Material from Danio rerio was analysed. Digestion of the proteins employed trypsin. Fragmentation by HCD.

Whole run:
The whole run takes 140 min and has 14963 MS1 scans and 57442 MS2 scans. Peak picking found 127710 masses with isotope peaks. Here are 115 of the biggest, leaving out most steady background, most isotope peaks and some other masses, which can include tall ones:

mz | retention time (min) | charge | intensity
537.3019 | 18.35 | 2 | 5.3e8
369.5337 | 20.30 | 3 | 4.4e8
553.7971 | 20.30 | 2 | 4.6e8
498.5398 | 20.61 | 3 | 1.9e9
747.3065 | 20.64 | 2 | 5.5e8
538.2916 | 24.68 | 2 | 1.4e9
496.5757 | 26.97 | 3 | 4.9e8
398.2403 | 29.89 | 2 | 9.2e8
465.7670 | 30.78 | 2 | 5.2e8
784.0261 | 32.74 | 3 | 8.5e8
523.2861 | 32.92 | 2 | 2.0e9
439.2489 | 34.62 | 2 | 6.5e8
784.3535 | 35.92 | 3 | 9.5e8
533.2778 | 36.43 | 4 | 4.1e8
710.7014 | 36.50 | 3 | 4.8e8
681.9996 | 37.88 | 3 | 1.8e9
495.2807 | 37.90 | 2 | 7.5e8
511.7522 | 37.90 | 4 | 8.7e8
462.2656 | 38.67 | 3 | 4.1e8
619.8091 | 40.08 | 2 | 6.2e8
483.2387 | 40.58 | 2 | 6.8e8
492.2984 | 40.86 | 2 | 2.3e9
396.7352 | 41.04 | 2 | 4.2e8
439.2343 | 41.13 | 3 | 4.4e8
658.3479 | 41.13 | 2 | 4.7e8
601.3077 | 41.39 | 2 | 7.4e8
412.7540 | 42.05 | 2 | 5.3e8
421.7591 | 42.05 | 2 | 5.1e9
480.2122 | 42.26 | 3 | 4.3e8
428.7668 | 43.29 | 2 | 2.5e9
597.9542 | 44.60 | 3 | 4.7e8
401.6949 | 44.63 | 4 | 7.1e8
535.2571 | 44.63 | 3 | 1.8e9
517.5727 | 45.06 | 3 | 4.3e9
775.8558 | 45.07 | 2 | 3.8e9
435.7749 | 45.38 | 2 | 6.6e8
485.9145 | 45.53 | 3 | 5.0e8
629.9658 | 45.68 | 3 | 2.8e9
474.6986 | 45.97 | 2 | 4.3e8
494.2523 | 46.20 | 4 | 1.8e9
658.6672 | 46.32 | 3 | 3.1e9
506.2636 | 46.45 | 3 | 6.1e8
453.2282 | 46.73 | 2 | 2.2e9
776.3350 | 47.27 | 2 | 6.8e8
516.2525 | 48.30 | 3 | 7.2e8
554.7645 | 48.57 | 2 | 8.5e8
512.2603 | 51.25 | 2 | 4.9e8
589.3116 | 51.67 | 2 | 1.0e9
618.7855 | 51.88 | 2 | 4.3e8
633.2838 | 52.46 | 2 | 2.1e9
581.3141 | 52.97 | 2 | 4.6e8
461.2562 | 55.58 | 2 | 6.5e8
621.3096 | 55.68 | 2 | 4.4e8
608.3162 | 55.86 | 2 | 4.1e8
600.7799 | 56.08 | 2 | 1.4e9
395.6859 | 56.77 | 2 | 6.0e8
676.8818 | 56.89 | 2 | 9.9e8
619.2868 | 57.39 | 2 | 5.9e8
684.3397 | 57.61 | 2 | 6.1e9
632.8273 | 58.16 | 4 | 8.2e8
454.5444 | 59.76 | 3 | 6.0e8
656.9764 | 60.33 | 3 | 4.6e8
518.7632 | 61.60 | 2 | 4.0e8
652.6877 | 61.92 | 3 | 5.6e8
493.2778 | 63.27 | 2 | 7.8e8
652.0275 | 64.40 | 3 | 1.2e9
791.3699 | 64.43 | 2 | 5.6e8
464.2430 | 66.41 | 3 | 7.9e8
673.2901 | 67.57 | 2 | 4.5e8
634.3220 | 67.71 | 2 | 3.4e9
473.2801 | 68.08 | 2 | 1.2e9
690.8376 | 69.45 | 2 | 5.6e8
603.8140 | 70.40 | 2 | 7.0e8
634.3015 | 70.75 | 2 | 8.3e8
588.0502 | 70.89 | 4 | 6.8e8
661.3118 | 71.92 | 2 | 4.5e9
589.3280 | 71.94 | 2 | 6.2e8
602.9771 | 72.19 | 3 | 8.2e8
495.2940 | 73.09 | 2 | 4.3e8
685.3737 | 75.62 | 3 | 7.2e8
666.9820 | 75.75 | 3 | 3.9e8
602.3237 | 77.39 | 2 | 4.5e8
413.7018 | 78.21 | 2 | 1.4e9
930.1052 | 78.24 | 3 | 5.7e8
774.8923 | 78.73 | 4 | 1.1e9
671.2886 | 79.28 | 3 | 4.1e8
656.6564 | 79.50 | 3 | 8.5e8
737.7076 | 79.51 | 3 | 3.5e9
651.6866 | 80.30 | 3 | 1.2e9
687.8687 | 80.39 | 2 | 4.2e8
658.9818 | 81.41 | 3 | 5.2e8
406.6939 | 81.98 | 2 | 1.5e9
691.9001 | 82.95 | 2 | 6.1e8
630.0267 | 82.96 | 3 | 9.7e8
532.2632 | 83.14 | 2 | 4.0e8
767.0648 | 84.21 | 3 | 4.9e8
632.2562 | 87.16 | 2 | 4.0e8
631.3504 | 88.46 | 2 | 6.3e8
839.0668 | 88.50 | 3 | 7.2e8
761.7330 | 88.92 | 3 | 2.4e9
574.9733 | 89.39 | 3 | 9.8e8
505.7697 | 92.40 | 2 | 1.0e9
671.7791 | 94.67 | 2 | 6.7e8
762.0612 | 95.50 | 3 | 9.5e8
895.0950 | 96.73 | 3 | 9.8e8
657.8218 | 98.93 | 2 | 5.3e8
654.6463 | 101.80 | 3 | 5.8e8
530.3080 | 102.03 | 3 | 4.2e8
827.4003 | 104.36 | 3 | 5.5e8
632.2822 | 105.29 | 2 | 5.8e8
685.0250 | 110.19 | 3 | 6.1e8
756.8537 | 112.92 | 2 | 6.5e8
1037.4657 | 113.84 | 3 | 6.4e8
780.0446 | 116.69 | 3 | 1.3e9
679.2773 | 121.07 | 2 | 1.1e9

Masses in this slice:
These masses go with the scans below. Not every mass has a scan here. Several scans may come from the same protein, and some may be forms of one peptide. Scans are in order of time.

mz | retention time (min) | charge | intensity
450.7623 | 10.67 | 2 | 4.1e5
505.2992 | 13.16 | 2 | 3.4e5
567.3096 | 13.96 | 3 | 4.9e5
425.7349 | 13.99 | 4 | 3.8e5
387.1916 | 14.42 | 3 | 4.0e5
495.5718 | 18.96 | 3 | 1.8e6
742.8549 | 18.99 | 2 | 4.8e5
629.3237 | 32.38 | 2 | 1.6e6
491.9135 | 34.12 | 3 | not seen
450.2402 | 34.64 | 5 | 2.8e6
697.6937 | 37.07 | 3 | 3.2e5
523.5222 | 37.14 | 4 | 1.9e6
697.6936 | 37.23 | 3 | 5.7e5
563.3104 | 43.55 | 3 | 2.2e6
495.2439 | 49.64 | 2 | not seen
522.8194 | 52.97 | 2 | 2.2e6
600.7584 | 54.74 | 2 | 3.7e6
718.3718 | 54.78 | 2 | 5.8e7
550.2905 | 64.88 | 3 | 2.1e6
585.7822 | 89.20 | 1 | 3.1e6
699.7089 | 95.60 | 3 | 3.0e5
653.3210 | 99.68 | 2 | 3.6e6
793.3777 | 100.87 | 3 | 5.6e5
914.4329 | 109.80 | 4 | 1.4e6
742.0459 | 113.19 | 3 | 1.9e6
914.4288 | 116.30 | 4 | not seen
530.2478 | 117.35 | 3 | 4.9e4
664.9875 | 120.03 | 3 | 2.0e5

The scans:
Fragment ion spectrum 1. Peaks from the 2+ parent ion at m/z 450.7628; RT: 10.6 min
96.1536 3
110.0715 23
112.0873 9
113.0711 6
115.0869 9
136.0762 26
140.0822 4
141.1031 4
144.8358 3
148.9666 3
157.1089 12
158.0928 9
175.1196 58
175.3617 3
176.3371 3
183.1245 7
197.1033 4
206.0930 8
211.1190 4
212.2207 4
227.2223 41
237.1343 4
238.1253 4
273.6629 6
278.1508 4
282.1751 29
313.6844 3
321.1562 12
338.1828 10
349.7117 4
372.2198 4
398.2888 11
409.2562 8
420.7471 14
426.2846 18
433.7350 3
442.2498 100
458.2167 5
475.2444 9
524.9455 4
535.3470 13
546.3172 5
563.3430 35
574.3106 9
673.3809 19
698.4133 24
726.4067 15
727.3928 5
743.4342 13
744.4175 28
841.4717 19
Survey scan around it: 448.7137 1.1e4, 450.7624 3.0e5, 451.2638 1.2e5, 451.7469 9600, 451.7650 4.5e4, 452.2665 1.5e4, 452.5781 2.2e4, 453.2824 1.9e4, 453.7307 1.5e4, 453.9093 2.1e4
Assignments:
H immonium: 110.0715
R-NH3 immonium: 112.0873
Y immonium: 136.0762
y1-H2O+: 157.1089
y1-NH3+: 158.0928
y1+: 175.1196
b2-NH3+: 211.1190
int VH: 237.1343
b5-NH3++: 273.6629
b5++: 282.1751
y2-NH3+: 321.1562
y2+: 338.1828
a4+: 398.2888
b4-NH3+: 409.2562
b4+: 426.2846
parent-NH3++: 442.2498
y3-NH3+: 458.2167
y3+: 475.2444
a5+: 535.3470
b5-NH3+: 546.3172
b5+: 563.3430
y4+: 574.3106
y5+: 673.3809
a6+: 698.4133
b6+: 726.4067
y6-NH3+: 727.3928
y6+: 744.4175
Rank 1: RAVVHYR
Estimated confidence: 99%
From: Arp2/3 complex 34 kDa subunit (arpc2, Q6P2T5)

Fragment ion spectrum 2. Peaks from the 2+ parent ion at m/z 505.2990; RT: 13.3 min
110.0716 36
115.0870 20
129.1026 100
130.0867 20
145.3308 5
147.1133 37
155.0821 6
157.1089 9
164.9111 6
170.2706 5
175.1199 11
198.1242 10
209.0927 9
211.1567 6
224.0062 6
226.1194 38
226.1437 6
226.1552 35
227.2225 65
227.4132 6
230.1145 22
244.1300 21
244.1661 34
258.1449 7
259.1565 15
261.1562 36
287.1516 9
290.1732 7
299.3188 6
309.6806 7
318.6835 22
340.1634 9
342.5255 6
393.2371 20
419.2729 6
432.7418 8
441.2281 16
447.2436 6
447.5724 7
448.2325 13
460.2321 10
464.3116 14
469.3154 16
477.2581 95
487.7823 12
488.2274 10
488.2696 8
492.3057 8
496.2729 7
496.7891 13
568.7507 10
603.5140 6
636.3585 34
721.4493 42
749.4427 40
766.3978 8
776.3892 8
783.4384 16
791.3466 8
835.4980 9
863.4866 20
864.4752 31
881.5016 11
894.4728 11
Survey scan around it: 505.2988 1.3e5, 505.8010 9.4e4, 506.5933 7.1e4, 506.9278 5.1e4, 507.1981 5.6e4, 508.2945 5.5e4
Assignments:
H immonium: 110.0716
y1-H2O+: 129.1026
y1-NH3+: 130.0867
y1+: 147.1133
y2-NH3+: 244.1300
int SGL: 258.1449
y2+: 261.1562
b5++: 290.1732
b6-H2O++: 309.6806
b6++: 318.6835
b3+: 393.2371
a4+: 464.3116
b4+: 492.3057
parent-NH3++: 496.7891
b6+: 636.3585
a7+: 721.4493
b7+: 749.4427
a8+: 835.4980
b8+: 863.4866
Rank 1: RVHVSGLNK
Estimated confidence: 90%
From: Adipocyte plasma membrane-associated protein (apmap, Q803F5)

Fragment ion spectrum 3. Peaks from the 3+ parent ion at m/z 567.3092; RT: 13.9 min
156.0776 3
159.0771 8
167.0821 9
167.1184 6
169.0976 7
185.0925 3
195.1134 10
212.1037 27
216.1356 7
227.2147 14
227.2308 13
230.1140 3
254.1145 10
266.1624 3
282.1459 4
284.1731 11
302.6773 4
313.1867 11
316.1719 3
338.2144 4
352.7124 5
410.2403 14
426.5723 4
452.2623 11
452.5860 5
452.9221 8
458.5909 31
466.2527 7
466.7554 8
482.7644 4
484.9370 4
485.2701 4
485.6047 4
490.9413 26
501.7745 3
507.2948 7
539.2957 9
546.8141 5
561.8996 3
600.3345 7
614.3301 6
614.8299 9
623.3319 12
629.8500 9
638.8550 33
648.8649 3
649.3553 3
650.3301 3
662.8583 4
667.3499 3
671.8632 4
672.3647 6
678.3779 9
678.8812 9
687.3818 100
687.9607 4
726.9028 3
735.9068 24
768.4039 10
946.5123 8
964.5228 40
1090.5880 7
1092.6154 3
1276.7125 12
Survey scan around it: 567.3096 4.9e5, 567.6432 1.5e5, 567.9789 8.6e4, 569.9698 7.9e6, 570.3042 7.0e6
Assignments:
b2+: 159.0771
int PS-H2O: 167.0821
int PP-CO: 167.1184
int AP: 169.0976
int PS: 185.0925
int PP: 195.1134
b3-H2O+: 212.1037
int SK: 216.1356
b3+: 230.1140
y2-H2O+: 266.1624
int PPS: 282.1459
y2+: 284.1731
int PSK: 313.1867
int PPSK: 410.2403
y4+: 452.2623
y9++: 482.7644
y14+++: 490.9413
int PPPSK: 507.2948
y5+: 539.2957
y10++: 546.8141
y12-H2O++: 629.8500
y12++: 638.8550
y6-NH3+: 650.3301
y6+: 667.3499
y13-H2O++: 678.3779
y13-H2O++ M+1: 678.8812
y13++: 687.3818
y14-H2O++: 726.9028
y14++: 735.9068
y7+: 768.4039
y9-H2O+: 946.5123
y9+: 964.5228
y10+: 1092.6154
y12+: 1276.7125
Rank 1: ASAPPPSKPVTQSPAHK
Estimated confidence: 99%
From: Translation initiation factor eIF2B subunit delta (eif2b4, A0A8M2B7A1)

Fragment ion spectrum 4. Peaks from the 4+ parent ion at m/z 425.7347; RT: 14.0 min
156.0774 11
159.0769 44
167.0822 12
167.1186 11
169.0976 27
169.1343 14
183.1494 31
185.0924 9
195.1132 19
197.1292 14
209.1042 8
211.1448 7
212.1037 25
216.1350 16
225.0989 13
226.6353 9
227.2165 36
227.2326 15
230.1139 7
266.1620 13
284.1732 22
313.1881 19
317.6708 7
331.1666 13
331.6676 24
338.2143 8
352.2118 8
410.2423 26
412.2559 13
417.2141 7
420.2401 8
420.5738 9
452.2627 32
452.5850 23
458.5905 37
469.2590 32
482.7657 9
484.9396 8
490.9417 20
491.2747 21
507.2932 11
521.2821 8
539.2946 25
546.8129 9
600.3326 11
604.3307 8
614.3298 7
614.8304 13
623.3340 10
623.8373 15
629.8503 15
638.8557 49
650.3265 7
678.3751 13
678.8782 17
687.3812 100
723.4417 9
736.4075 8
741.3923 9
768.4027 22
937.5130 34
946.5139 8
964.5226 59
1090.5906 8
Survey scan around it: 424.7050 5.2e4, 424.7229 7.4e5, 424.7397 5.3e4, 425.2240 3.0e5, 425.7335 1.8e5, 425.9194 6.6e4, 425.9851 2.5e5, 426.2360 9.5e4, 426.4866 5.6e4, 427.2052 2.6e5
Same neutral mass as scan 3, at another charge and at about the same time. Shared peaks include scan 3's y5+, y7+, y9+, y9++, y10++, y12++, y13++ and y14+++.
Assignments:
b2+: 159.0769
int PS-H2O: 167.0822
int PP-CO: 167.1186
int AP: 169.0976
int PV-CO: 169.1343
int PS: 185.0924
int PP: 195.1132
int PV: 197.1292
int AH: 209.1042
b3-H2O+: 212.1037
int SK: 216.1350
y4++: 226.6353
b3+: 230.1139
y2-H2O+: 266.1620
y2+: 284.1732
int PSK: 313.1881
int PPSK: 410.2423
int SKPV: 412.2559
y4+: 452.2627
y13+++: 458.5905
y9++: 482.7657
y14+++: 490.9417
y14+++ M+1: 491.2747
int PPPSK: 507.2932
y5+: 539.2946
y10++: 546.8129
y12-H2O++: 629.8503
y12++: 638.8557
y6-NH3+: 650.3265
y13-H2O++: 678.3751
y13-H2O++ M+1: 678.8782
y13++: 687.3812
b8+: 736.4075
y7+: 768.4027
y9-H2O+: 946.5139
y9+: 964.5226
Rank 1: ASAPPPSKPVTQSPAHK
Estimated confidence: 99%
From: Translation initiation factor eIF2B subunit delta (eif2b4, A0A8M2B7A1)

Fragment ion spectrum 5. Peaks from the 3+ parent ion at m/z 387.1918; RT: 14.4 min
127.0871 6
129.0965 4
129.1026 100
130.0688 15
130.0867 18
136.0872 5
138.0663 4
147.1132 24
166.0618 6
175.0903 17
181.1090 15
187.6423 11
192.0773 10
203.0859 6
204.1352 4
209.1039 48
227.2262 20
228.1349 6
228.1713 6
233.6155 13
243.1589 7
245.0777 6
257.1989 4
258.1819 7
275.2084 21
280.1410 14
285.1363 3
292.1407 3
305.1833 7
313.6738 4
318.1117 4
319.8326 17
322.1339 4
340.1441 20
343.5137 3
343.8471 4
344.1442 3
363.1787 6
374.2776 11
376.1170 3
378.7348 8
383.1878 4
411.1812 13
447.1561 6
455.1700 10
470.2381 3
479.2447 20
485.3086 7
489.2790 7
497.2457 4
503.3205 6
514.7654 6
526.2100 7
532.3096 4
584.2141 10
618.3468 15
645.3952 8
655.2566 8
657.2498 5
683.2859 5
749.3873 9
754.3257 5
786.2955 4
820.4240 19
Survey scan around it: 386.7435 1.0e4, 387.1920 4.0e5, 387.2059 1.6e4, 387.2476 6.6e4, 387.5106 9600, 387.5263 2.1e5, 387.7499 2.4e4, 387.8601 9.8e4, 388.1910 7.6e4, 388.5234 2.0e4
Assignments:
y1-H2O+: 129.1026
y1-NH3+: 130.0867
y1+: 147.1132
a2+: 175.0903
y3++: 187.6423
b2+: 203.0859
y4-H2O++: 243.1589
y2-H2O+: 257.1989
y2-NH3+: 258.1819
y2+: 275.2084
int AHA: 280.1410
int AMD: 318.1117
y8+++: 319.8326
b3-H2O+: 322.1339
b3+: 340.1441
y9+++: 343.5137
int DEV: 344.1442
y3+: 374.2776
int MDE: 376.1170
a4+: 383.1878
b4+: 411.1812
int AMDE: 447.1561
int HAMD: 455.1700
y8-H2O++: 470.2381
y8++: 479.2447
y4-H2O+: 485.3086
y4+: 503.3205
y9++: 514.7654
y5+: 618.3468
b6+: 657.2498
y6+: 749.3873
b7+: 786.2955
y7+: 820.4240
Rank 1: MAHAMDEVKK
Estimated confidence: 99%
From: KH domain-containing, RNA-binding, signal transduction-associated protein 1 (khdrbs1a, Q6NW56)

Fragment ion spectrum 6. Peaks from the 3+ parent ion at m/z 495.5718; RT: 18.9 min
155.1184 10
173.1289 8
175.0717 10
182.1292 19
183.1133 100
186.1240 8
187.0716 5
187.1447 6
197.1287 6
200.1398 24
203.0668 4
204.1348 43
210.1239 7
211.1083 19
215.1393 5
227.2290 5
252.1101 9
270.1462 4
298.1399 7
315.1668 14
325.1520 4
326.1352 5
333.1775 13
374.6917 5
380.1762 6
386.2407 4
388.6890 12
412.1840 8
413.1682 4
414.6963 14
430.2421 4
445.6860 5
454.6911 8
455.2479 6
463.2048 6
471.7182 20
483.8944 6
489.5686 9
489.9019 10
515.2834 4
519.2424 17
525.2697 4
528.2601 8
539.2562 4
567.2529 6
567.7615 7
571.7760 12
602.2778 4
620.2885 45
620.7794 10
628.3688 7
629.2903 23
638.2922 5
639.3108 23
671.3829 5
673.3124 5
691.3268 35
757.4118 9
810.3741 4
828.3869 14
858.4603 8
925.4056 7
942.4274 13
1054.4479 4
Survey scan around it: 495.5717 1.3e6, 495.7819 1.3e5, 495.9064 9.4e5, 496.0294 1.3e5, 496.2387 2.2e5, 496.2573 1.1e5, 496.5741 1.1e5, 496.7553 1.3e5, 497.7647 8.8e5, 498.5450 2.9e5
Assignments:
int DS-CO: 175.0717
y2-H2O+: 186.1240
int GE: 187.0716
a2+: 200.1398
int DS: 203.0668
y2+: 204.1348
b2-H2O+: 210.1239
b2-NH3+: 211.1083
int NH: 252.1101
a3+: 315.1668
b3-H2O+: 325.1520
b3-NH3+: 326.1352
y3+: 333.1775
b7-H2O++: 388.6890
b4-H2O+: 412.1840
b4-NH3+: 413.1682
y8++: 414.6963
y9-NH3++: 463.2048
y9++: 471.7182
parent-H2O+++: 489.5686
parent-H2O+++ M+1: 489.9019
y5+: 519.2424
b5-H2O+: 525.2697
y10++: 528.2601
b11-H2O++: 567.7615
y11++: 571.7760
y6-H2O+: 602.2778
y6+: 620.2885
y12-NH3++: 620.7794
y12++: 629.2903
b6-H2O+: 639.3108
y7-H2O+: 673.3124
y7+: 691.3268
y8-H2O+: 810.3741
y8+: 828.3869
y9-NH3+: 925.4056
y9+: 942.4274
Rank 1: QVDSINHATGEEGK
Estimated confidence: 99%
From: Translation initiation factor eIF2B subunit delta (eif2b4, A0A8M2B7A1)

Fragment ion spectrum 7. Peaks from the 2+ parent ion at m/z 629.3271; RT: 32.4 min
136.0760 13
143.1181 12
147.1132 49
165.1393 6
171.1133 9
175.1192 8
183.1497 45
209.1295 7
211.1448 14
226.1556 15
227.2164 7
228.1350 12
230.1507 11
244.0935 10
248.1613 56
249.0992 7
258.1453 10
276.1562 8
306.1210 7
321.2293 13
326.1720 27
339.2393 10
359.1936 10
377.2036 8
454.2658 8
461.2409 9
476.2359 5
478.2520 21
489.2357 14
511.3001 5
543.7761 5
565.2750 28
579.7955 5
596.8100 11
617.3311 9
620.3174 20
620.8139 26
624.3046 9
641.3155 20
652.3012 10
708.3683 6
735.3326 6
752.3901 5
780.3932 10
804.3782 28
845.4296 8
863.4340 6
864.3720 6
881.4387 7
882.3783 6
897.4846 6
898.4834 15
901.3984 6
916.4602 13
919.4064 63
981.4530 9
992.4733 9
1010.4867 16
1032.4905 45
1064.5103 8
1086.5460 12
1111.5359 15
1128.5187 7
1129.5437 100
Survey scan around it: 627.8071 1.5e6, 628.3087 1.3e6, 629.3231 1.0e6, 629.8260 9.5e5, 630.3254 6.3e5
Assignments:
Y immonium: 136.0760
y1+: 147.1132
int PI-CO: 183.1497
b2-NH3+: 209.1295
int PI: 211.1448
b2+: 226.1556
y2-H2O+: 230.1507
y2+: 248.1613
b3-H2O+: 321.2293
int PID: 326.1720
b3+: 339.2393
y3-H2O+: 359.1936
y3+: 377.2036
b4+: 454.2658
y4+: 478.2520
int PIDY: 489.2357
y9++: 565.2750
b5+: 617.3311
parent-H2O++: 620.3174
parent-NH3++: 620.8139
y5+: 641.3155
int PIDYY: 652.3012
b6+: 780.3932
y6+: 804.3782
b7-H2O+: 863.4340
b7+: 881.4387
y7-H2O+: 901.3984
y7+: 919.4064
b8-H2O+: 992.4733
b8+: 1010.4867
y8+: 1032.4905
b9+: 1111.5359
y9+: 1129.5437
Rank 1: KPIDYYTETK
Estimated confidence: 90%
From: Sterol-4-alpha-carboxylate 3-dehydrogenase, decarboxylating isoform X1 (nsdhl, A0AC58H6B7)

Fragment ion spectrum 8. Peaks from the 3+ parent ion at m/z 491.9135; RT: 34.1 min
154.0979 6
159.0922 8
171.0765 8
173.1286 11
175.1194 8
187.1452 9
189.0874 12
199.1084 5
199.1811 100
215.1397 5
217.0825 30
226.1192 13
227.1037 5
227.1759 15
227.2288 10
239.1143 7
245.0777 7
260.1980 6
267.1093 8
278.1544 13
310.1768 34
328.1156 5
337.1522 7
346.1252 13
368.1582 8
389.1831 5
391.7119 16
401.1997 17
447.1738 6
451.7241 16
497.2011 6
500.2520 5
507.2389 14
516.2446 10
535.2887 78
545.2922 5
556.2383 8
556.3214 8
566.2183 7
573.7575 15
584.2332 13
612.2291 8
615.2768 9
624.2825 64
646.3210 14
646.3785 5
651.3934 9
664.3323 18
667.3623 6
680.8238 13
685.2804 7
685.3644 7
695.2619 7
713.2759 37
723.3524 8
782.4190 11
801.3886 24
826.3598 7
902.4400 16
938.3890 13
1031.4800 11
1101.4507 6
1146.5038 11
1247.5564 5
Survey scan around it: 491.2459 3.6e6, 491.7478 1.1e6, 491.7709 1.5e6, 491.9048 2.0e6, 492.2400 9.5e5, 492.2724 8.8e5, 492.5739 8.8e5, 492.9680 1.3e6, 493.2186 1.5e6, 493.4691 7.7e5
Assignments:
int IT-CO: 187.1452
int TD-CO: 189.0874
int EP-CO: 199.1084
a2+: 199.1811
int IT: 215.1397
int TD: 217.0825
int PQ: 226.1192
int EP: 227.1037
b2+: 227.1759
int TH: 239.1143
int DE: 245.0777
int HE: 267.1093
y2+: 310.1768
int TDE-H2O: 328.1156
int TDE: 346.1252
int ETH: 368.1582
int PQY: 389.1831
y6++: 401.1997
int TDET: 447.1738
y7++: 451.7241
int ETHE: 497.2011
y8-H2O++: 507.2389
y8++: 516.2446
y4+: 535.2887
y9++: 573.7575
y10-H2O++: 615.2768
y10++: 624.2825
y5-H2O+: 646.3210
y5+: 664.3323
y11++: 680.8238
y6+: 801.3886
y7+: 902.4400
y8+: 1031.4800
y9+: 1146.5038
y10+: 1247.5564
Rank 1: IITDETHEPQYK
Estimated confidence: 99%
From: Adipocyte plasma membrane-associated protein (apmap, Q803F5)

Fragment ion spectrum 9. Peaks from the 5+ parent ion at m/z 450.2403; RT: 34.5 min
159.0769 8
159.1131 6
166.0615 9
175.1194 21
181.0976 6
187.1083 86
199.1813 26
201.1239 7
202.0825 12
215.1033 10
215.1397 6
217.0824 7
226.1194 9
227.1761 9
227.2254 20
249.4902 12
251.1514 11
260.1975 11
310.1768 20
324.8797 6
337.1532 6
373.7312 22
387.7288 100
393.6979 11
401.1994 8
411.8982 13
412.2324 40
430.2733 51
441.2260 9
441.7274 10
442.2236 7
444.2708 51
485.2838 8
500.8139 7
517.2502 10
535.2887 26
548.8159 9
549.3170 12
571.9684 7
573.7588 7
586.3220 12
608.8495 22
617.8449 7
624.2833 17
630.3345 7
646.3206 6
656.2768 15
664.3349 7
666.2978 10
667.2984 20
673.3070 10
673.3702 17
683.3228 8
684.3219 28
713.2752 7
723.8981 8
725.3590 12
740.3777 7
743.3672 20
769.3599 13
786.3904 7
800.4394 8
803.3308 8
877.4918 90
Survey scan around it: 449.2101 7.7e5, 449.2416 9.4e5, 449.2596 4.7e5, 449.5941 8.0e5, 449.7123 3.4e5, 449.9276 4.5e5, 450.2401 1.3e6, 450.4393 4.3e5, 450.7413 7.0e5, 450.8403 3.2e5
Relative to scan 8, this peptide measures about 773.45 Da heavier. Shared peaks include that scan's y2+, y4+, y5+, y6++, y9++ and y10++.
Assignments:
y2+: 310.1768
b6++: 387.7288
y6++: 401.1994
b7++: 444.2708
b8++: 500.8139
y4+: 535.2887
y9++: 573.7588
b10++: 608.8495
y10++: 624.2833
y5-H2O+: 646.3206
y5+: 664.3349
b11++: 673.3702
b12++: 723.8981
Rank 1: RLNRPHIITDETHEPQYK
Estimated confidence: 99%
From: Adipocyte plasma membrane-associated protein (apmap, Q803F5)

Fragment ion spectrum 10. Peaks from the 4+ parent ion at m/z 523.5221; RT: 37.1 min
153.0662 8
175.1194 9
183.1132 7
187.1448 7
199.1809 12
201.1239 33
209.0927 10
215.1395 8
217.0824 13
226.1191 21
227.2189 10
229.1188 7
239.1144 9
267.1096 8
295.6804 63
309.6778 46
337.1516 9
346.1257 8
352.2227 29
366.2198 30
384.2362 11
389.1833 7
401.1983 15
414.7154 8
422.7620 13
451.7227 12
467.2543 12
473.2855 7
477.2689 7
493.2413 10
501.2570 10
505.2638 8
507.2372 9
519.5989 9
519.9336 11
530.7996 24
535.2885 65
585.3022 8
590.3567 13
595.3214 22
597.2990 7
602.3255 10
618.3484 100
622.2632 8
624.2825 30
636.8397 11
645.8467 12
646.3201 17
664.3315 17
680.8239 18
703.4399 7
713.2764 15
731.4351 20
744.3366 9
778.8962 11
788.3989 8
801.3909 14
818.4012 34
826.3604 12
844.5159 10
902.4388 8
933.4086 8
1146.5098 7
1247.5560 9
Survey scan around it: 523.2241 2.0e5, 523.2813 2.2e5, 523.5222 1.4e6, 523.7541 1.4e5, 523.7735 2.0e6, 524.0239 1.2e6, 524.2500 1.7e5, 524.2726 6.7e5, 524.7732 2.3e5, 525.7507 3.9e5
Compared with scan 9, this peptide measures about 156.11 Da lighter. The peaks in common include that scan's y4+, y5+, y6++ and y10++. Moved by the same mass, divided by the ion's charge: scan 9's b6++ to 309.6778 (b5++ here), b7++ to 366.2198 (b6++ here), b8++ to 422.7620 (b7++ here), b10++ to 530.7996 (b9++ here), b11++ to 595.3214 (b10++ here).
Assignments:
int IT-CO: 187.1448
int IT: 215.1395
int TD: 217.0824
int PQ: 226.1191
int TH: 239.1144
int HE: 267.1096
b5++: 309.6778
int TDE: 346.1257
b6++: 366.2198
b3+: 384.2362
int PQY: 389.1833
y6++: 401.1983
b7++: 422.7620
y7++: 451.7227
b8++: 473.2855
int NRPH: 505.2638
y8-H2O++: 507.2372
b13+++: 519.5989
b13+++ M+1: 519.9336
b9++: 530.7996
y4+: 535.2885
a5+: 590.3567
b10++: 595.3214
b5+: 618.3484
y10++: 624.2825
b11-H2O++: 636.8397
b11++: 645.8467
y5-H2O+: 646.3201
y5+: 664.3315
y11++: 680.8239
a6+: 703.4399
b6+: 731.4351
b13++: 778.8962
y6+: 801.3909
b7+: 844.5159
y7+: 902.4388
y9+: 1146.5098
y10+: 1247.5560
Rank 1: LNRPHIITDETHEPQYK
Estimated confidence: 99%
From: Adipocyte plasma membrane-associated protein (apmap, Q803F5)

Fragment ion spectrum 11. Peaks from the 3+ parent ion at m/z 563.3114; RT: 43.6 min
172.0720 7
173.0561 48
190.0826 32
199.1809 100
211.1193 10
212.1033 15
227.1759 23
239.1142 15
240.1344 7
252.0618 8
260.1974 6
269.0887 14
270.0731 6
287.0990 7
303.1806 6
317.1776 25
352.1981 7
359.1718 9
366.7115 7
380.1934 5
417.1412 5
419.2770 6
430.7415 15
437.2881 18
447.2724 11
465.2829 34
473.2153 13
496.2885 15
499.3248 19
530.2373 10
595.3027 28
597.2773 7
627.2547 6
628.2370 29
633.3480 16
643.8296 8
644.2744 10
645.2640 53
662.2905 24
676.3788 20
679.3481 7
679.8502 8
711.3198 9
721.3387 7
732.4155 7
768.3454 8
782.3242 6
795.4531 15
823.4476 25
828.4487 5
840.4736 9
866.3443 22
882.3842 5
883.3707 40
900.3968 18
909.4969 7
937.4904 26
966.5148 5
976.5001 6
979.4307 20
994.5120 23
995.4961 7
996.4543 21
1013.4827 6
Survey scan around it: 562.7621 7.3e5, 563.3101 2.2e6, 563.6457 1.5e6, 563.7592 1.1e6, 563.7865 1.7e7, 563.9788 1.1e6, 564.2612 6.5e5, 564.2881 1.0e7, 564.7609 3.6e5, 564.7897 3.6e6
Assignments:
b4-NH3++: 240.1344
y2+: 260.1974
b5++: 317.1776
b6++: 366.7115
b7++: 430.7415
b4+: 496.2885
y5+: 499.3248
b10++: 595.3027
b5+: 633.3480
b11++: 643.8296
b12++: 679.3481
b12++ M+1: 679.8502
b6+: 732.4155
y8+: 828.4487
Rank 1: RLPEHVQVDDPAALK
Estimated confidence: 99%
From: Translation initiation factor eIF2B subunit delta (eif2b4, A0A8M2B7A1)

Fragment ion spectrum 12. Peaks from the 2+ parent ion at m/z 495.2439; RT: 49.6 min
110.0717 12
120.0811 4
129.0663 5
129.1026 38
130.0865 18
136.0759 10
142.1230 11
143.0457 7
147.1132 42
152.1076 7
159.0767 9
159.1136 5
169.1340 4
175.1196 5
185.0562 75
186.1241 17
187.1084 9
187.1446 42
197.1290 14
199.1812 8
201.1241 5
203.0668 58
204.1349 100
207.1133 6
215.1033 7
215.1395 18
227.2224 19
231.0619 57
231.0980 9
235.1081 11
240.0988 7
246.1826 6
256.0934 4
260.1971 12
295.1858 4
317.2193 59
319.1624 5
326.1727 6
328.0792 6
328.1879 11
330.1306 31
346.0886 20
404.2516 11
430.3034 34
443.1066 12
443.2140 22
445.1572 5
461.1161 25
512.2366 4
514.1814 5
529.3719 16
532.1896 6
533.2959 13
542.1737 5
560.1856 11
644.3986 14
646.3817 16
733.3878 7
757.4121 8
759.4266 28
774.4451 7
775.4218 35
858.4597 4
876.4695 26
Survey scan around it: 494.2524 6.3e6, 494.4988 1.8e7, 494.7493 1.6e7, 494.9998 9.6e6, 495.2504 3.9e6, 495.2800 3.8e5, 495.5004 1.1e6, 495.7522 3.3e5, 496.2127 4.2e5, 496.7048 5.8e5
Assignments:
y1-H2O+: 129.1026
y1-NH3+: 130.0865
y1+: 147.1132
y2-H2O+: 186.1241
y2-NH3+: 187.1084
a2+: 203.0668
y2+: 204.1349
int DV: 215.1033
b2+: 231.0619
y3+: 317.2193
b3-H2O+: 328.0792
int DVI: 328.1879
int DDV: 330.1306
b3+: 346.0886
y4+: 430.3034
b4-H2O+: 443.1066
int DDVI: 443.2140
int DDDV: 445.1572
b4+: 461.1161
y5+: 529.3719
a5+: 532.1896
b5-H2O+: 542.1737
b5+: 560.1856
y6+: 644.3986
y7+: 759.4266
Rank 1: DDDDVIIGK
Estimated confidence: 99%
From: Arp2/3 complex 34 kDa subunit (arpc2, Q6P2T5)

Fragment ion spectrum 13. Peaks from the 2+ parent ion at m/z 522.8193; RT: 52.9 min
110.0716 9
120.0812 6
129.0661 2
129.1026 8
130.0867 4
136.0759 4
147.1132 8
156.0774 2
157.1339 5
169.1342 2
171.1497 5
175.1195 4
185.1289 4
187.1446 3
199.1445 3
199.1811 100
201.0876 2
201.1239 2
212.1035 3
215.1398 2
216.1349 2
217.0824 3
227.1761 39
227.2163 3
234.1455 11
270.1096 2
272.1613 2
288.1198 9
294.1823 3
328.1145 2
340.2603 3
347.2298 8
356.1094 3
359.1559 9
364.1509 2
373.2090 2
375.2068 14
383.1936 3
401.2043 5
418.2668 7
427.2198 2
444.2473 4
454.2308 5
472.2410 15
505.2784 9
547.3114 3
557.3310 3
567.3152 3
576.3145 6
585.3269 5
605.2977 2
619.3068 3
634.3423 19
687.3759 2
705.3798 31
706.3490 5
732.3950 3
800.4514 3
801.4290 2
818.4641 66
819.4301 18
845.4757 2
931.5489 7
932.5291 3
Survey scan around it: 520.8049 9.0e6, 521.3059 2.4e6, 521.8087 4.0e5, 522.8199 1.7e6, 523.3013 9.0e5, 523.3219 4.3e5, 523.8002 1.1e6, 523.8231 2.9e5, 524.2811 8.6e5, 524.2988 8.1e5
Assignments:
y1-H2O+: 129.1026
y1-NH3+: 130.0867
y1+: 147.1132
int LA-CO: 157.1339
int LA: 185.1289
a2+: 199.1811
int EA: 201.0876
int IS: 201.1239
y2-H2O+: 216.1349
int SE: 217.0824
b2+: 227.1761
y2+: 234.1455
int ASE-H2O: 270.1096
int LAS: 272.1613
int ASE: 288.1198
b3+: 340.2603
y3+: 347.2298
int ASEA: 359.1559
int LASE: 401.2043
y4+: 418.2668
y5+: 547.3114
y6+: 634.3423
y7-H2O+: 687.3759
y7+: 705.3798
y8-H2O+: 800.4514
y8+: 818.4641
y9+: 931.5489
Rank 1: IILASEAISK
Estimated confidence: 99%
From: Translation initiation factor eIF2B subunit delta (eif2b4, A0A8M2B7A1)

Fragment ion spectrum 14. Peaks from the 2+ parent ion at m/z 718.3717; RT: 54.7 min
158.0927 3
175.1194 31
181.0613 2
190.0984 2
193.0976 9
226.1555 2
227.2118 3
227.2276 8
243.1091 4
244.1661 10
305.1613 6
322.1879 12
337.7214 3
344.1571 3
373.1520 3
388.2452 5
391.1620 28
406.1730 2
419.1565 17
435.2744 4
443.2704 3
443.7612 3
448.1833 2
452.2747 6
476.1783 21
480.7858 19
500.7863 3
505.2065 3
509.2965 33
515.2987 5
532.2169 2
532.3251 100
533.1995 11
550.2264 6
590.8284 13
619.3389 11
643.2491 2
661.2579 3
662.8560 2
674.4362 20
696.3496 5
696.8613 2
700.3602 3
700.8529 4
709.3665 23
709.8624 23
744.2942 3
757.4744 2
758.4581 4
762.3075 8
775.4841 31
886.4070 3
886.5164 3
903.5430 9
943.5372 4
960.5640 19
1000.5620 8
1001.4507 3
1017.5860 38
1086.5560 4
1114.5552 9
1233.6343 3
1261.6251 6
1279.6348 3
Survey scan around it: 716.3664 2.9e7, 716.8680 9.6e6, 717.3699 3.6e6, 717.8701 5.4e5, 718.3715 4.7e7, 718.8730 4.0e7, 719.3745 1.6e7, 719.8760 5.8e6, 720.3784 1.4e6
Assignments: no assignments
Rank 1: not identified

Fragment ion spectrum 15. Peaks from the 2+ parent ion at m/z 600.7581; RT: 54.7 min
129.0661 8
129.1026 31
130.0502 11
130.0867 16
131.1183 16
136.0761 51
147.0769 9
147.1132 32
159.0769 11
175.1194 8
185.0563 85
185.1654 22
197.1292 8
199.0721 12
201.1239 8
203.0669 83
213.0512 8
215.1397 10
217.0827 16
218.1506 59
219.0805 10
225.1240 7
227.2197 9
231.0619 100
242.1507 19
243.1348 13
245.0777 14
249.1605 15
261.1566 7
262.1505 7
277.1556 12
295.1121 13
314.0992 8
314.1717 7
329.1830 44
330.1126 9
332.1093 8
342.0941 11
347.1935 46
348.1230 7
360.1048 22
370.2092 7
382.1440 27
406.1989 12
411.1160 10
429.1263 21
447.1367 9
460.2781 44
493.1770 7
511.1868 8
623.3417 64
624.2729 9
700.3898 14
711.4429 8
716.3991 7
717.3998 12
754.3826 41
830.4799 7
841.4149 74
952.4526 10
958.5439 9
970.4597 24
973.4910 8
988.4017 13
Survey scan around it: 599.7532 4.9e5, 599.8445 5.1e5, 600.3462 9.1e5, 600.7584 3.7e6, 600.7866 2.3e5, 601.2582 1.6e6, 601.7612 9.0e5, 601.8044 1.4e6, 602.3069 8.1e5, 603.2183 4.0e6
Assignments:
y1-H2O+: 129.1026
y1-NH3+: 130.0867
Y immonium: 136.0761
y1+: 147.1132
int ES-H2O: 199.0721
y2-NH3+: 201.1239
a2+: 203.0669
b2-H2O+: 213.0512
int IE-CO: 215.1397
int ES: 217.0827
y2+: 218.1506
int SM: 219.0805
int IE-H2O: 225.1240
b2+: 231.0619
int IE: 243.1348
int DE: 245.0777
int YI-CO: 249.1605
int YI: 277.1556
int MY: 295.1121
int IEA: 314.1717
y3-H2O+: 329.1830
int ESM-H2O: 330.1126
a3+: 332.1093
b3-H2O+: 342.0941
y3+: 347.1935
int ESM: 348.1230
b3+: 360.1048
int SMY: 382.1440
int YIE: 406.1989
b4-H2O+: 429.1263
b4+: 447.1367
y4+: 460.2781
int ESMY: 511.1868
y5+: 623.3417
y6+: 754.3826
y7+: 841.4149
y8-H2O+: 952.4526
y8+: 970.4597
Rank 1: DDESMYIEAK
Estimated confidence: 99%
From: Arp2/3 complex 34 kDa subunit (arpc2, Q6P2T5)

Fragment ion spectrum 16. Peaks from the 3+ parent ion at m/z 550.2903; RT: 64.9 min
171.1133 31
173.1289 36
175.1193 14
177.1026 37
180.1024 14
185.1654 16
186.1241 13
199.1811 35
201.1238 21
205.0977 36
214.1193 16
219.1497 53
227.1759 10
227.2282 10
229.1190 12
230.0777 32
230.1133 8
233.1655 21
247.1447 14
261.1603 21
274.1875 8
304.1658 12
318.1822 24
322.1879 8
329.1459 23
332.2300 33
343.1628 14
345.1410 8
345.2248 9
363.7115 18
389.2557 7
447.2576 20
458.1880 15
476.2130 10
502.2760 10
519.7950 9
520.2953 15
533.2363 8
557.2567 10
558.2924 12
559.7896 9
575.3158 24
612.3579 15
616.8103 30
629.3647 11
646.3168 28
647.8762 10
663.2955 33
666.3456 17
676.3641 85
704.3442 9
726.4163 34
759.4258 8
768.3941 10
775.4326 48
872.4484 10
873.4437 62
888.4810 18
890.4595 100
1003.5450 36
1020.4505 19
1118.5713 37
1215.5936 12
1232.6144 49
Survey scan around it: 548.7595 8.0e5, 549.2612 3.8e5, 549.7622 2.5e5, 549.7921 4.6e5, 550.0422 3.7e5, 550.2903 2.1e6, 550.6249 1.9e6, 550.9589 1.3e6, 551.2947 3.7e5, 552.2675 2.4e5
Assignments:
b2+: 171.1133
int VT-CO: 173.1289
int GF-CO: 177.1026
int GK: 186.1241
int VT: 201.1238
int GF: 205.0977
int VN: 214.1193
int FV-CO: 219.1497
int DL: 229.1190
int ND: 230.0777
int TQ: 230.1133
int FV: 247.1447
int GFV: 304.1658
b3+: 318.1822
int VND: 329.1459
y3+: 332.2300
int NDL: 343.1628
int TQD: 345.1410
y4+: 447.2576
int NDLD: 458.1880
int FVND: 476.2130
y9++: 502.2760
y5-NH3+: 558.2924
y10++: 559.7896
y5+: 575.3158
y11++: 616.8103
b6+: 646.3168
y12++: 666.3456
y6+: 676.3641
y14++: 768.3941
y7+: 775.4326
y8-H2O+: 872.4484
y8+: 890.4595
y9+: 1003.5450
y10+: 1118.5713
y11-NH3+: 1215.5936
y11+: 1232.6144
Rank 1: LGFVNDLDVTQDGKK
Estimated confidence: 99%
From: Adipocyte plasma membrane-associated protein (apmap, Q803F5)

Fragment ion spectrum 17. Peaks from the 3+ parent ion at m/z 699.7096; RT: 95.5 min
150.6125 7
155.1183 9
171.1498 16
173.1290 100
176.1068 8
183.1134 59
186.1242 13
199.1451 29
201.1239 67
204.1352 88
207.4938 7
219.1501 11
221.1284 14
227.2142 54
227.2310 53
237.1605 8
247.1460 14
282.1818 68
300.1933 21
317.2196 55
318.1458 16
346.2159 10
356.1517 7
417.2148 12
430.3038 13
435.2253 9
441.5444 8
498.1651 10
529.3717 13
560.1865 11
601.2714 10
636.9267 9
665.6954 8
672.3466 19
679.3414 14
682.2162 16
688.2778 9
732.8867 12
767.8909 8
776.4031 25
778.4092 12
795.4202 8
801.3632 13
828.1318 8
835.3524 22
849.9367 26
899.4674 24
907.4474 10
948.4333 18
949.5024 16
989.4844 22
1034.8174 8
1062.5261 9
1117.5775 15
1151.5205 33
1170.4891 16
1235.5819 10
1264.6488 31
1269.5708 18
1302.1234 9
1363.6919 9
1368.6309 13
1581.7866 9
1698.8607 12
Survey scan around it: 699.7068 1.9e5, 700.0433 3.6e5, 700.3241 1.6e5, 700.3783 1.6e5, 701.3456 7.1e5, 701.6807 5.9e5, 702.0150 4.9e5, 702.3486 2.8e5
Against scan 12, the neutral mass is about 1107.63 Da heavier. The peaks in common include scan 12's y2+, y3+, y4+ and y5+.
Assignments:
int VV-CO: 171.1498
a2+: 173.1290
b2-H2O+: 183.1134
y2-H2O+: 186.1242
int VV: 199.1451
b2+: 201.1239
y2+: 204.1352
int VF-CO: 219.1501
int VF: 247.1460
b3-H2O+: 282.1818
b3+: 300.1933
y3+: 317.2196
int VVF: 346.2159
y4+: 430.3038
int VFST: 435.2253
y5+: 529.3717
y13++: 732.8867
y14-NH3++: 767.8909
y14++: 776.4031
y15++: 849.9367
y16++: 899.4674
y9+: 989.4844
y10+: 1117.5775
y11+: 1264.6488
y15+: 1698.8607
Rank 1: VTVVFSTVFKDDDDVIIGK
Estimated confidence: 99%
From: Arp2/3 complex 34 kDa subunit (arpc2, Q6P2T5)

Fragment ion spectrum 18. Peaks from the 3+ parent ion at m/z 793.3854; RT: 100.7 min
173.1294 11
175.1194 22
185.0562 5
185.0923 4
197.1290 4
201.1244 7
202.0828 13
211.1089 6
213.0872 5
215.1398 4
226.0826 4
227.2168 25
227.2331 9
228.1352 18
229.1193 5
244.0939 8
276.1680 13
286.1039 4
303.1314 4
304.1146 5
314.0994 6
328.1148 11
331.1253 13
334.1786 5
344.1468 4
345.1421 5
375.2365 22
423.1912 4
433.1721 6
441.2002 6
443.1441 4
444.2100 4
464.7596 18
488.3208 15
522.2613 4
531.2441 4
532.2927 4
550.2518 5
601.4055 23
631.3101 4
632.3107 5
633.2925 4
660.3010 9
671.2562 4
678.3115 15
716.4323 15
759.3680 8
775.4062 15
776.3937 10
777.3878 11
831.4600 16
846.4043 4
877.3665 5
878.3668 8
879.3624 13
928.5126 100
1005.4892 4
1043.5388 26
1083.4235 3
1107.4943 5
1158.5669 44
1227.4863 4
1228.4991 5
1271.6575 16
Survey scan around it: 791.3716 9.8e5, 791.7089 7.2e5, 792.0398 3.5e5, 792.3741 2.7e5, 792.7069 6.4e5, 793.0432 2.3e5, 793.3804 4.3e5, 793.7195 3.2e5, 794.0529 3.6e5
Assignments:
int VT-CO: 173.1294
y1+: 175.1194
int DP-CO: 185.0923
int VT: 201.1244
int SN: 202.0828
b2-NH3+: 211.1089
int DP: 213.0872
int NE-H2O: 226.0826
b2+: 228.1352
int LD: 229.1193
int NE: 244.0939
y2+: 276.1680
int TDS-H2O: 286.1039
int TDS: 304.1146
int DDP: 328.1148
int SNE: 331.1253
int SFV: 334.1786
int LDD: 344.1468
int QTD: 345.1421
y3+: 375.2365
int LDDP: 441.2002
int DDPD: 443.1441
b4+: 444.2100
y8++: 464.7596
y4+: 488.3208
b5+: 531.2441
y5+: 601.4055
b6-H2O+: 660.3010
b6+: 678.3115
y6+: 716.4323
b7-H2O+: 759.3680
b7+: 777.3878
y7+: 831.4600
b8-H2O+: 846.4043
y8+: 928.5126
y9+: 1043.5388
b10+: 1107.4943
y10+: 1158.5669
y11+: 1271.6575
Rank 1: VQTDSFVSNELDDPDDLIVTR
Estimated confidence: 99%
From: Translation initiation factor eIF2B subunit delta (eif2b4, A0A8M2B7A1)

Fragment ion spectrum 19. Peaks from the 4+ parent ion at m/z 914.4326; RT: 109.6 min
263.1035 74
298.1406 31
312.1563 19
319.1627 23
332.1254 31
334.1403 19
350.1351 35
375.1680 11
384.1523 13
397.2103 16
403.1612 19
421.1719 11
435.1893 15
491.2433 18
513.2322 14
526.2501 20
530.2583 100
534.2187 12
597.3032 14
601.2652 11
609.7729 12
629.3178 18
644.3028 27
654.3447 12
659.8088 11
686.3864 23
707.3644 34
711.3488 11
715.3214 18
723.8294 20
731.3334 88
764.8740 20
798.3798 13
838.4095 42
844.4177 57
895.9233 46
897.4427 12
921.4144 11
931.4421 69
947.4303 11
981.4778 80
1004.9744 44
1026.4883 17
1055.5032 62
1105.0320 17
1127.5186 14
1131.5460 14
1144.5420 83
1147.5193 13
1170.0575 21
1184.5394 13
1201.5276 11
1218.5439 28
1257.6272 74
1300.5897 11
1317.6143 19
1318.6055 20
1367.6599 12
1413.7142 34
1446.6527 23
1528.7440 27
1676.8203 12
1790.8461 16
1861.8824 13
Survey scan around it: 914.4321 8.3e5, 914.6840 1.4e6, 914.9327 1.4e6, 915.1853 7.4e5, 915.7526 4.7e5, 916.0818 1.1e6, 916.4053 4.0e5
Assignments:
b2+: 263.1035
int PEA: 298.1406
y3+: 319.1627
b3-H2O+: 332.1254
int FAD: 334.1403
b3+: 350.1351
int PNGD: 384.1523
int PEAV: 397.2103
b4-H2O+: 403.1612
b4+: 421.1719
int TFAD: 435.1893
y9++: 491.2433
y5-NH3+: 513.2322
int PEAVE: 526.2501
y5+: 530.2583
b12-NH3++: 601.2652
b12++: 609.7729
y11++: 629.3178
y6+: 644.3028
y13++: 707.3644
b14-NH3++: 715.3214
b14++: 723.8294
y7+: 731.3334
y14++: 764.8740
y15++: 838.4095
y8+: 844.4177
y16++: 895.9233
b9+: 921.4144
y17++: 931.4421
y9+: 981.4778
y18++: 1004.9744
y19++: 1055.5032
y20++: 1105.0320
y10-NH3+: 1127.5186
y32+++: 1131.5460
y10+: 1144.5420
b12-NH3+: 1201.5276
b12+: 1218.5439
y11+: 1257.6272
b13-NH3+: 1300.5897
b13+: 1317.6143
y25++: 1367.6599
y13+: 1413.7142
b14+: 1446.6527
y14+: 1528.7440
y16+: 1790.8461
y17+: 1861.8824
Rank 1: FDSASNGNKPEAVEVTFADFDGVLYHISNPNGDK
Estimated confidence: 99%
From: Arp2/3 complex 34 kDa subunit (arpc2, Q6P2T5)

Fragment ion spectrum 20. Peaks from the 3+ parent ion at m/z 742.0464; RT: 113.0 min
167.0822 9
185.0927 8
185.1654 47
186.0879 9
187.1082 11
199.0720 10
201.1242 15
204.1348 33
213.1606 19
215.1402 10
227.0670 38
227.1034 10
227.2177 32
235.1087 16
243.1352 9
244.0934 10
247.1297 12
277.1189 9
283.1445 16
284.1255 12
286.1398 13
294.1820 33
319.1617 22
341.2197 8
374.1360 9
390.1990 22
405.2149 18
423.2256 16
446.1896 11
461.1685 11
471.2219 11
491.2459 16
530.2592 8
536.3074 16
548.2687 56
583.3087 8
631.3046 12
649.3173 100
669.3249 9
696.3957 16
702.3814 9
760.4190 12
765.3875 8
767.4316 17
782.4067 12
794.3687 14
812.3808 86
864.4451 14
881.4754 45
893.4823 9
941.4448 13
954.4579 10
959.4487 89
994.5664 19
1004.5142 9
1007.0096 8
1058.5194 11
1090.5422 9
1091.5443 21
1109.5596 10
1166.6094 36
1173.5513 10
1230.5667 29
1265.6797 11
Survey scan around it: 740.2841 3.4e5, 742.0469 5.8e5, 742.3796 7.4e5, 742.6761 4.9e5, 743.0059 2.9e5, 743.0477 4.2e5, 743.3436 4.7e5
Assignments:
a2+: 185.1654
int AN: 186.0879
y2-NH3+: 187.1082
int SL: 201.1242
y2+: 204.1348
b2+: 213.1606
int PE: 227.1034
int ADG: 244.0934
int GPE: 284.1255
int IGD: 286.1398
y3+: 319.1617
y4+: 390.1990
y9-H2O++: 471.2219
y5+: 491.2459
y6-H2O+: 530.2592
y6+: 548.2687
b6+: 583.3087
y7-H2O+: 631.3046
y7+: 649.3173
b7+: 696.3957
b8+: 767.4316
y8-H2O+: 794.3687
y8+: 812.3808
b9-NH3+: 864.4451
b9+: 881.4754
y9-H2O+: 941.4448
y9+: 959.4487
b10+: 994.5664
y10+: 1058.5194
b12+: 1166.6094
y11+: 1173.5513
y12+: 1230.5667
b13+: 1265.6797
Rank 1: LVGPESLANIGDVFYTGTADGK
Estimated confidence: 99%
From: Adipocyte plasma membrane-associated protein (apmap, Q803F5)

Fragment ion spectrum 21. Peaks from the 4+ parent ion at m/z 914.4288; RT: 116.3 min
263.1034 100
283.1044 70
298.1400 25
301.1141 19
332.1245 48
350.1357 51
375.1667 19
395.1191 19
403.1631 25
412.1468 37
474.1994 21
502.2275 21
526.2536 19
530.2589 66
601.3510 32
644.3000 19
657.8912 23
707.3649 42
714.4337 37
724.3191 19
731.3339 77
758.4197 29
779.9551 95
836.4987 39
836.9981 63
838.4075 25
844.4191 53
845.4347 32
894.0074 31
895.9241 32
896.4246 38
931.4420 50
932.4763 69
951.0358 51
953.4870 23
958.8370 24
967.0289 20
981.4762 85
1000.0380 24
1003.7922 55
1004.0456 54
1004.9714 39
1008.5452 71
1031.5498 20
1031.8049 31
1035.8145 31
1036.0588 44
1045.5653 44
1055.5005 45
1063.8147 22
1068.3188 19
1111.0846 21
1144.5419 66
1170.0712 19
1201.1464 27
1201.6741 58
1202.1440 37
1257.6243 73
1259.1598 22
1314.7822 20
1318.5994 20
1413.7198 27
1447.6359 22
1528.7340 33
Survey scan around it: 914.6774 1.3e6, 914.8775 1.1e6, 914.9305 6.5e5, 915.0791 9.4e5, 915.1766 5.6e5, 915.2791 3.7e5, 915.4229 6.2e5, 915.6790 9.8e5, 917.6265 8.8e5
Same precursor as scan 19, but 7 min later. Shared peaks include that scan's y13+, y13++, y14+, y15++, y16++, y17++, y18++ and y19++.
Assignments:
b2+: 263.1034
int PEA: 298.1400
b3-H2O+: 332.1245
b3+: 350.1357
b4-H2O+: 403.1631
int PEAVE: 526.2536
y5+: 530.2589
y6+: 644.3000
y13++: 707.3649
y7+: 731.3339
y15++: 838.4075
y8+: 844.4191
y16++: 895.9241
y16++ M+1: 896.4246
y17++: 931.4420
y9+: 981.4762
y18++: 1004.9714
y19++: 1055.5005
y10+: 1144.5419
y11+: 1257.6243
y13+: 1413.7198
y14+: 1528.7340
Rank 1: FDSASNGNKPEAVEVTFADFDGVLYHISNPNGDK
Estimated confidence: 90%
From: Arp2/3 complex 34 kDa subunit (arpc2, Q6P2T5)

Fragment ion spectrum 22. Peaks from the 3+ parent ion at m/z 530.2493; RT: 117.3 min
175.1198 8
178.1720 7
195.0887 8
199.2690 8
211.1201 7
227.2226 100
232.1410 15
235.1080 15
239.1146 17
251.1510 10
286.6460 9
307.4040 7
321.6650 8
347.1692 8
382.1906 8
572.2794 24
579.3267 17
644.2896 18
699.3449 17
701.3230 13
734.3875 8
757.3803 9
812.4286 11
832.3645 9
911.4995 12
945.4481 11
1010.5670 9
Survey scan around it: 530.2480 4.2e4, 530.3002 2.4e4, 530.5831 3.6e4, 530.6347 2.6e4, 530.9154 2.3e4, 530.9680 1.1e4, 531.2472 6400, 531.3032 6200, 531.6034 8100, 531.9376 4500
Assignments:
y1+: 175.1198
y2+: 232.1410
a2+: 235.1080
y6++: 286.6460
y3+: 347.1692
int MHL: 382.1906
y6+: 572.2794
b5+: 644.2896
y7+: 701.3230
b6+: 757.3803
y8+: 832.3645
y9+: 945.4481
Rank 1: DFMHLIMEAT[-18.0106]ADGR
Estimated confidence: 80%
From: Adipocyte plasma membrane-associated protein (apmap, Q803F5), if the peptide is right

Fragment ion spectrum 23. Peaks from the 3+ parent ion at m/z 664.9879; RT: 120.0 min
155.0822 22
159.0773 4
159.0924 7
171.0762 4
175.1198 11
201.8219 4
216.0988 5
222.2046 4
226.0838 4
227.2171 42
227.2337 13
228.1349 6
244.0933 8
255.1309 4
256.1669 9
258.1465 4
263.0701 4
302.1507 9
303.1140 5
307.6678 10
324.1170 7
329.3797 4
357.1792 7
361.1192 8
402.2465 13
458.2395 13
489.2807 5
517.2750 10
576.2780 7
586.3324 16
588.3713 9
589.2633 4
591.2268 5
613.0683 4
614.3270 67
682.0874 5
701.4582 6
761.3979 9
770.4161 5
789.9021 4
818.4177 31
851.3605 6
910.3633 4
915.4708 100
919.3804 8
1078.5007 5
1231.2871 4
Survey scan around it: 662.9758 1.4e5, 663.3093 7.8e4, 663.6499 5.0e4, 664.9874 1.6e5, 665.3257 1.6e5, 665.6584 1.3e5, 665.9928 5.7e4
Assignments:
int PG: 155.0822
y1+: 175.1198
int EN-CO: 216.0988
int EN-H2O: 226.0838
int NL: 228.1349
int EN: 244.0933
int PGF: 302.1507
y5++: 307.6678
int IEN: 357.1792
b4+: 361.1192
y3+: 402.2465
y8++: 458.2395
y4+: 517.2750
b6-H2O+: 591.2268
y5+: 614.3270
y6+: 761.3979
y7+: 818.4177
b8+: 851.3605
y8+: 915.4708
b10+: 1078.5007
Rank 1: GGMDTFIENLPGFPDNIR
Estimated confidence: 99%
From: Adipocyte plasma membrane-associated protein (apmap, Q803F5)

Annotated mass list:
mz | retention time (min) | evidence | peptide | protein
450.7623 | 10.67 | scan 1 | RAVVHYR | arpc2
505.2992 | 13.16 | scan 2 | RVHVSGLNK | apmap
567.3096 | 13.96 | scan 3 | ASAPPPSKPVTQSPAHK | eif2b4
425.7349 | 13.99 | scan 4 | ASAPPPSKPVTQSPAHK | eif2b4
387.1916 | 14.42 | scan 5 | MAHAMDEVKK | khdrbs1a
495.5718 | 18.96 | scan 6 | QVDSINHATGEEGK | eif2b4
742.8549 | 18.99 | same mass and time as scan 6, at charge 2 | QVDSINHATGEEGK | eif2b4
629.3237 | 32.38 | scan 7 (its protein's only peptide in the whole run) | KPIDYYTETK | nsdhl (rests on one peptide)
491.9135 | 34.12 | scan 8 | IITDETHEPQYK | apmap
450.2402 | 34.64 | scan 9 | RLNRPHIITDETHEPQYK | apmap
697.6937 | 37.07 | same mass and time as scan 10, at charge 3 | LNRPHIITDETHEPQYK | apmap
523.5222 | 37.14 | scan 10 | LNRPHIITDETHEPQYK | apmap
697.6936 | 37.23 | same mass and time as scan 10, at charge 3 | LNRPHIITDETHEPQYK | apmap
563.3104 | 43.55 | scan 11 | RLPEHVQVDDPAALK | eif2b4
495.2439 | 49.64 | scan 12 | DDDDVIIGK | arpc2
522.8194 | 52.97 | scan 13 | IILASEAISK | eif2b4
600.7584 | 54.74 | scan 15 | DDESMYIEAK | arpc2
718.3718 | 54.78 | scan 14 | unassigned | -
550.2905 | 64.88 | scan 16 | LGFVNDLDVTQDGKK | apmap
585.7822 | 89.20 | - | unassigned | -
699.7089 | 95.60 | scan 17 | VTVVFSTVFKDDDDVIIGK | arpc2
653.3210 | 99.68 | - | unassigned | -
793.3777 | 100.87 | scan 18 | VQTDSFVSNELDDPDDLIVTR | eif2b4
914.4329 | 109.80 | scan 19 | FDSASNGNKPEAVEVTFADFDGVLYHISNPNGDK | arpc2
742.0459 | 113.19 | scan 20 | LVGPESLANIGDVFYTGTADGK | apmap
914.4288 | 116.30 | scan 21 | FDSASNGNKPEAVEVTFADFDGVLYHISNPNGDK | arpc2
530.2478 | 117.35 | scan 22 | DFMHLIMEAT[-18.0106]ADGR (uncertain) | apmap, if the peptide is right
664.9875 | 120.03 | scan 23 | GGMDTFIENLPGFPDNIR | apmap

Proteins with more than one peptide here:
- Scans 1, 12, 15, 17, 19 and 21: 5 peptides of Arp2/3 complex 34 kDa subunit (arpc2, Q6P2T5). These scans cover residues 19-52, 141-157 and 161-179 of its 299 residues.
- Scans 2, 8, 9, 10, 16, 20 and 23: 7 peptides of Adipocyte plasma membrane-associated protein (apmap, Q803F5). These scans cover residues 11-28, 98-119, 196-210 and 282-308 of its 415 residues. Scan 22 may belong here too.
- Scans 3, 4, 6, 11, 13 and 18: 5 peptides of Translation initiation factor eIF2B subunit delta (eif2b4, A0A8M2B7A1). These scans cover residues 8-21, 73-89, 160-174, 344-353 and 479-499 of its 555 residues.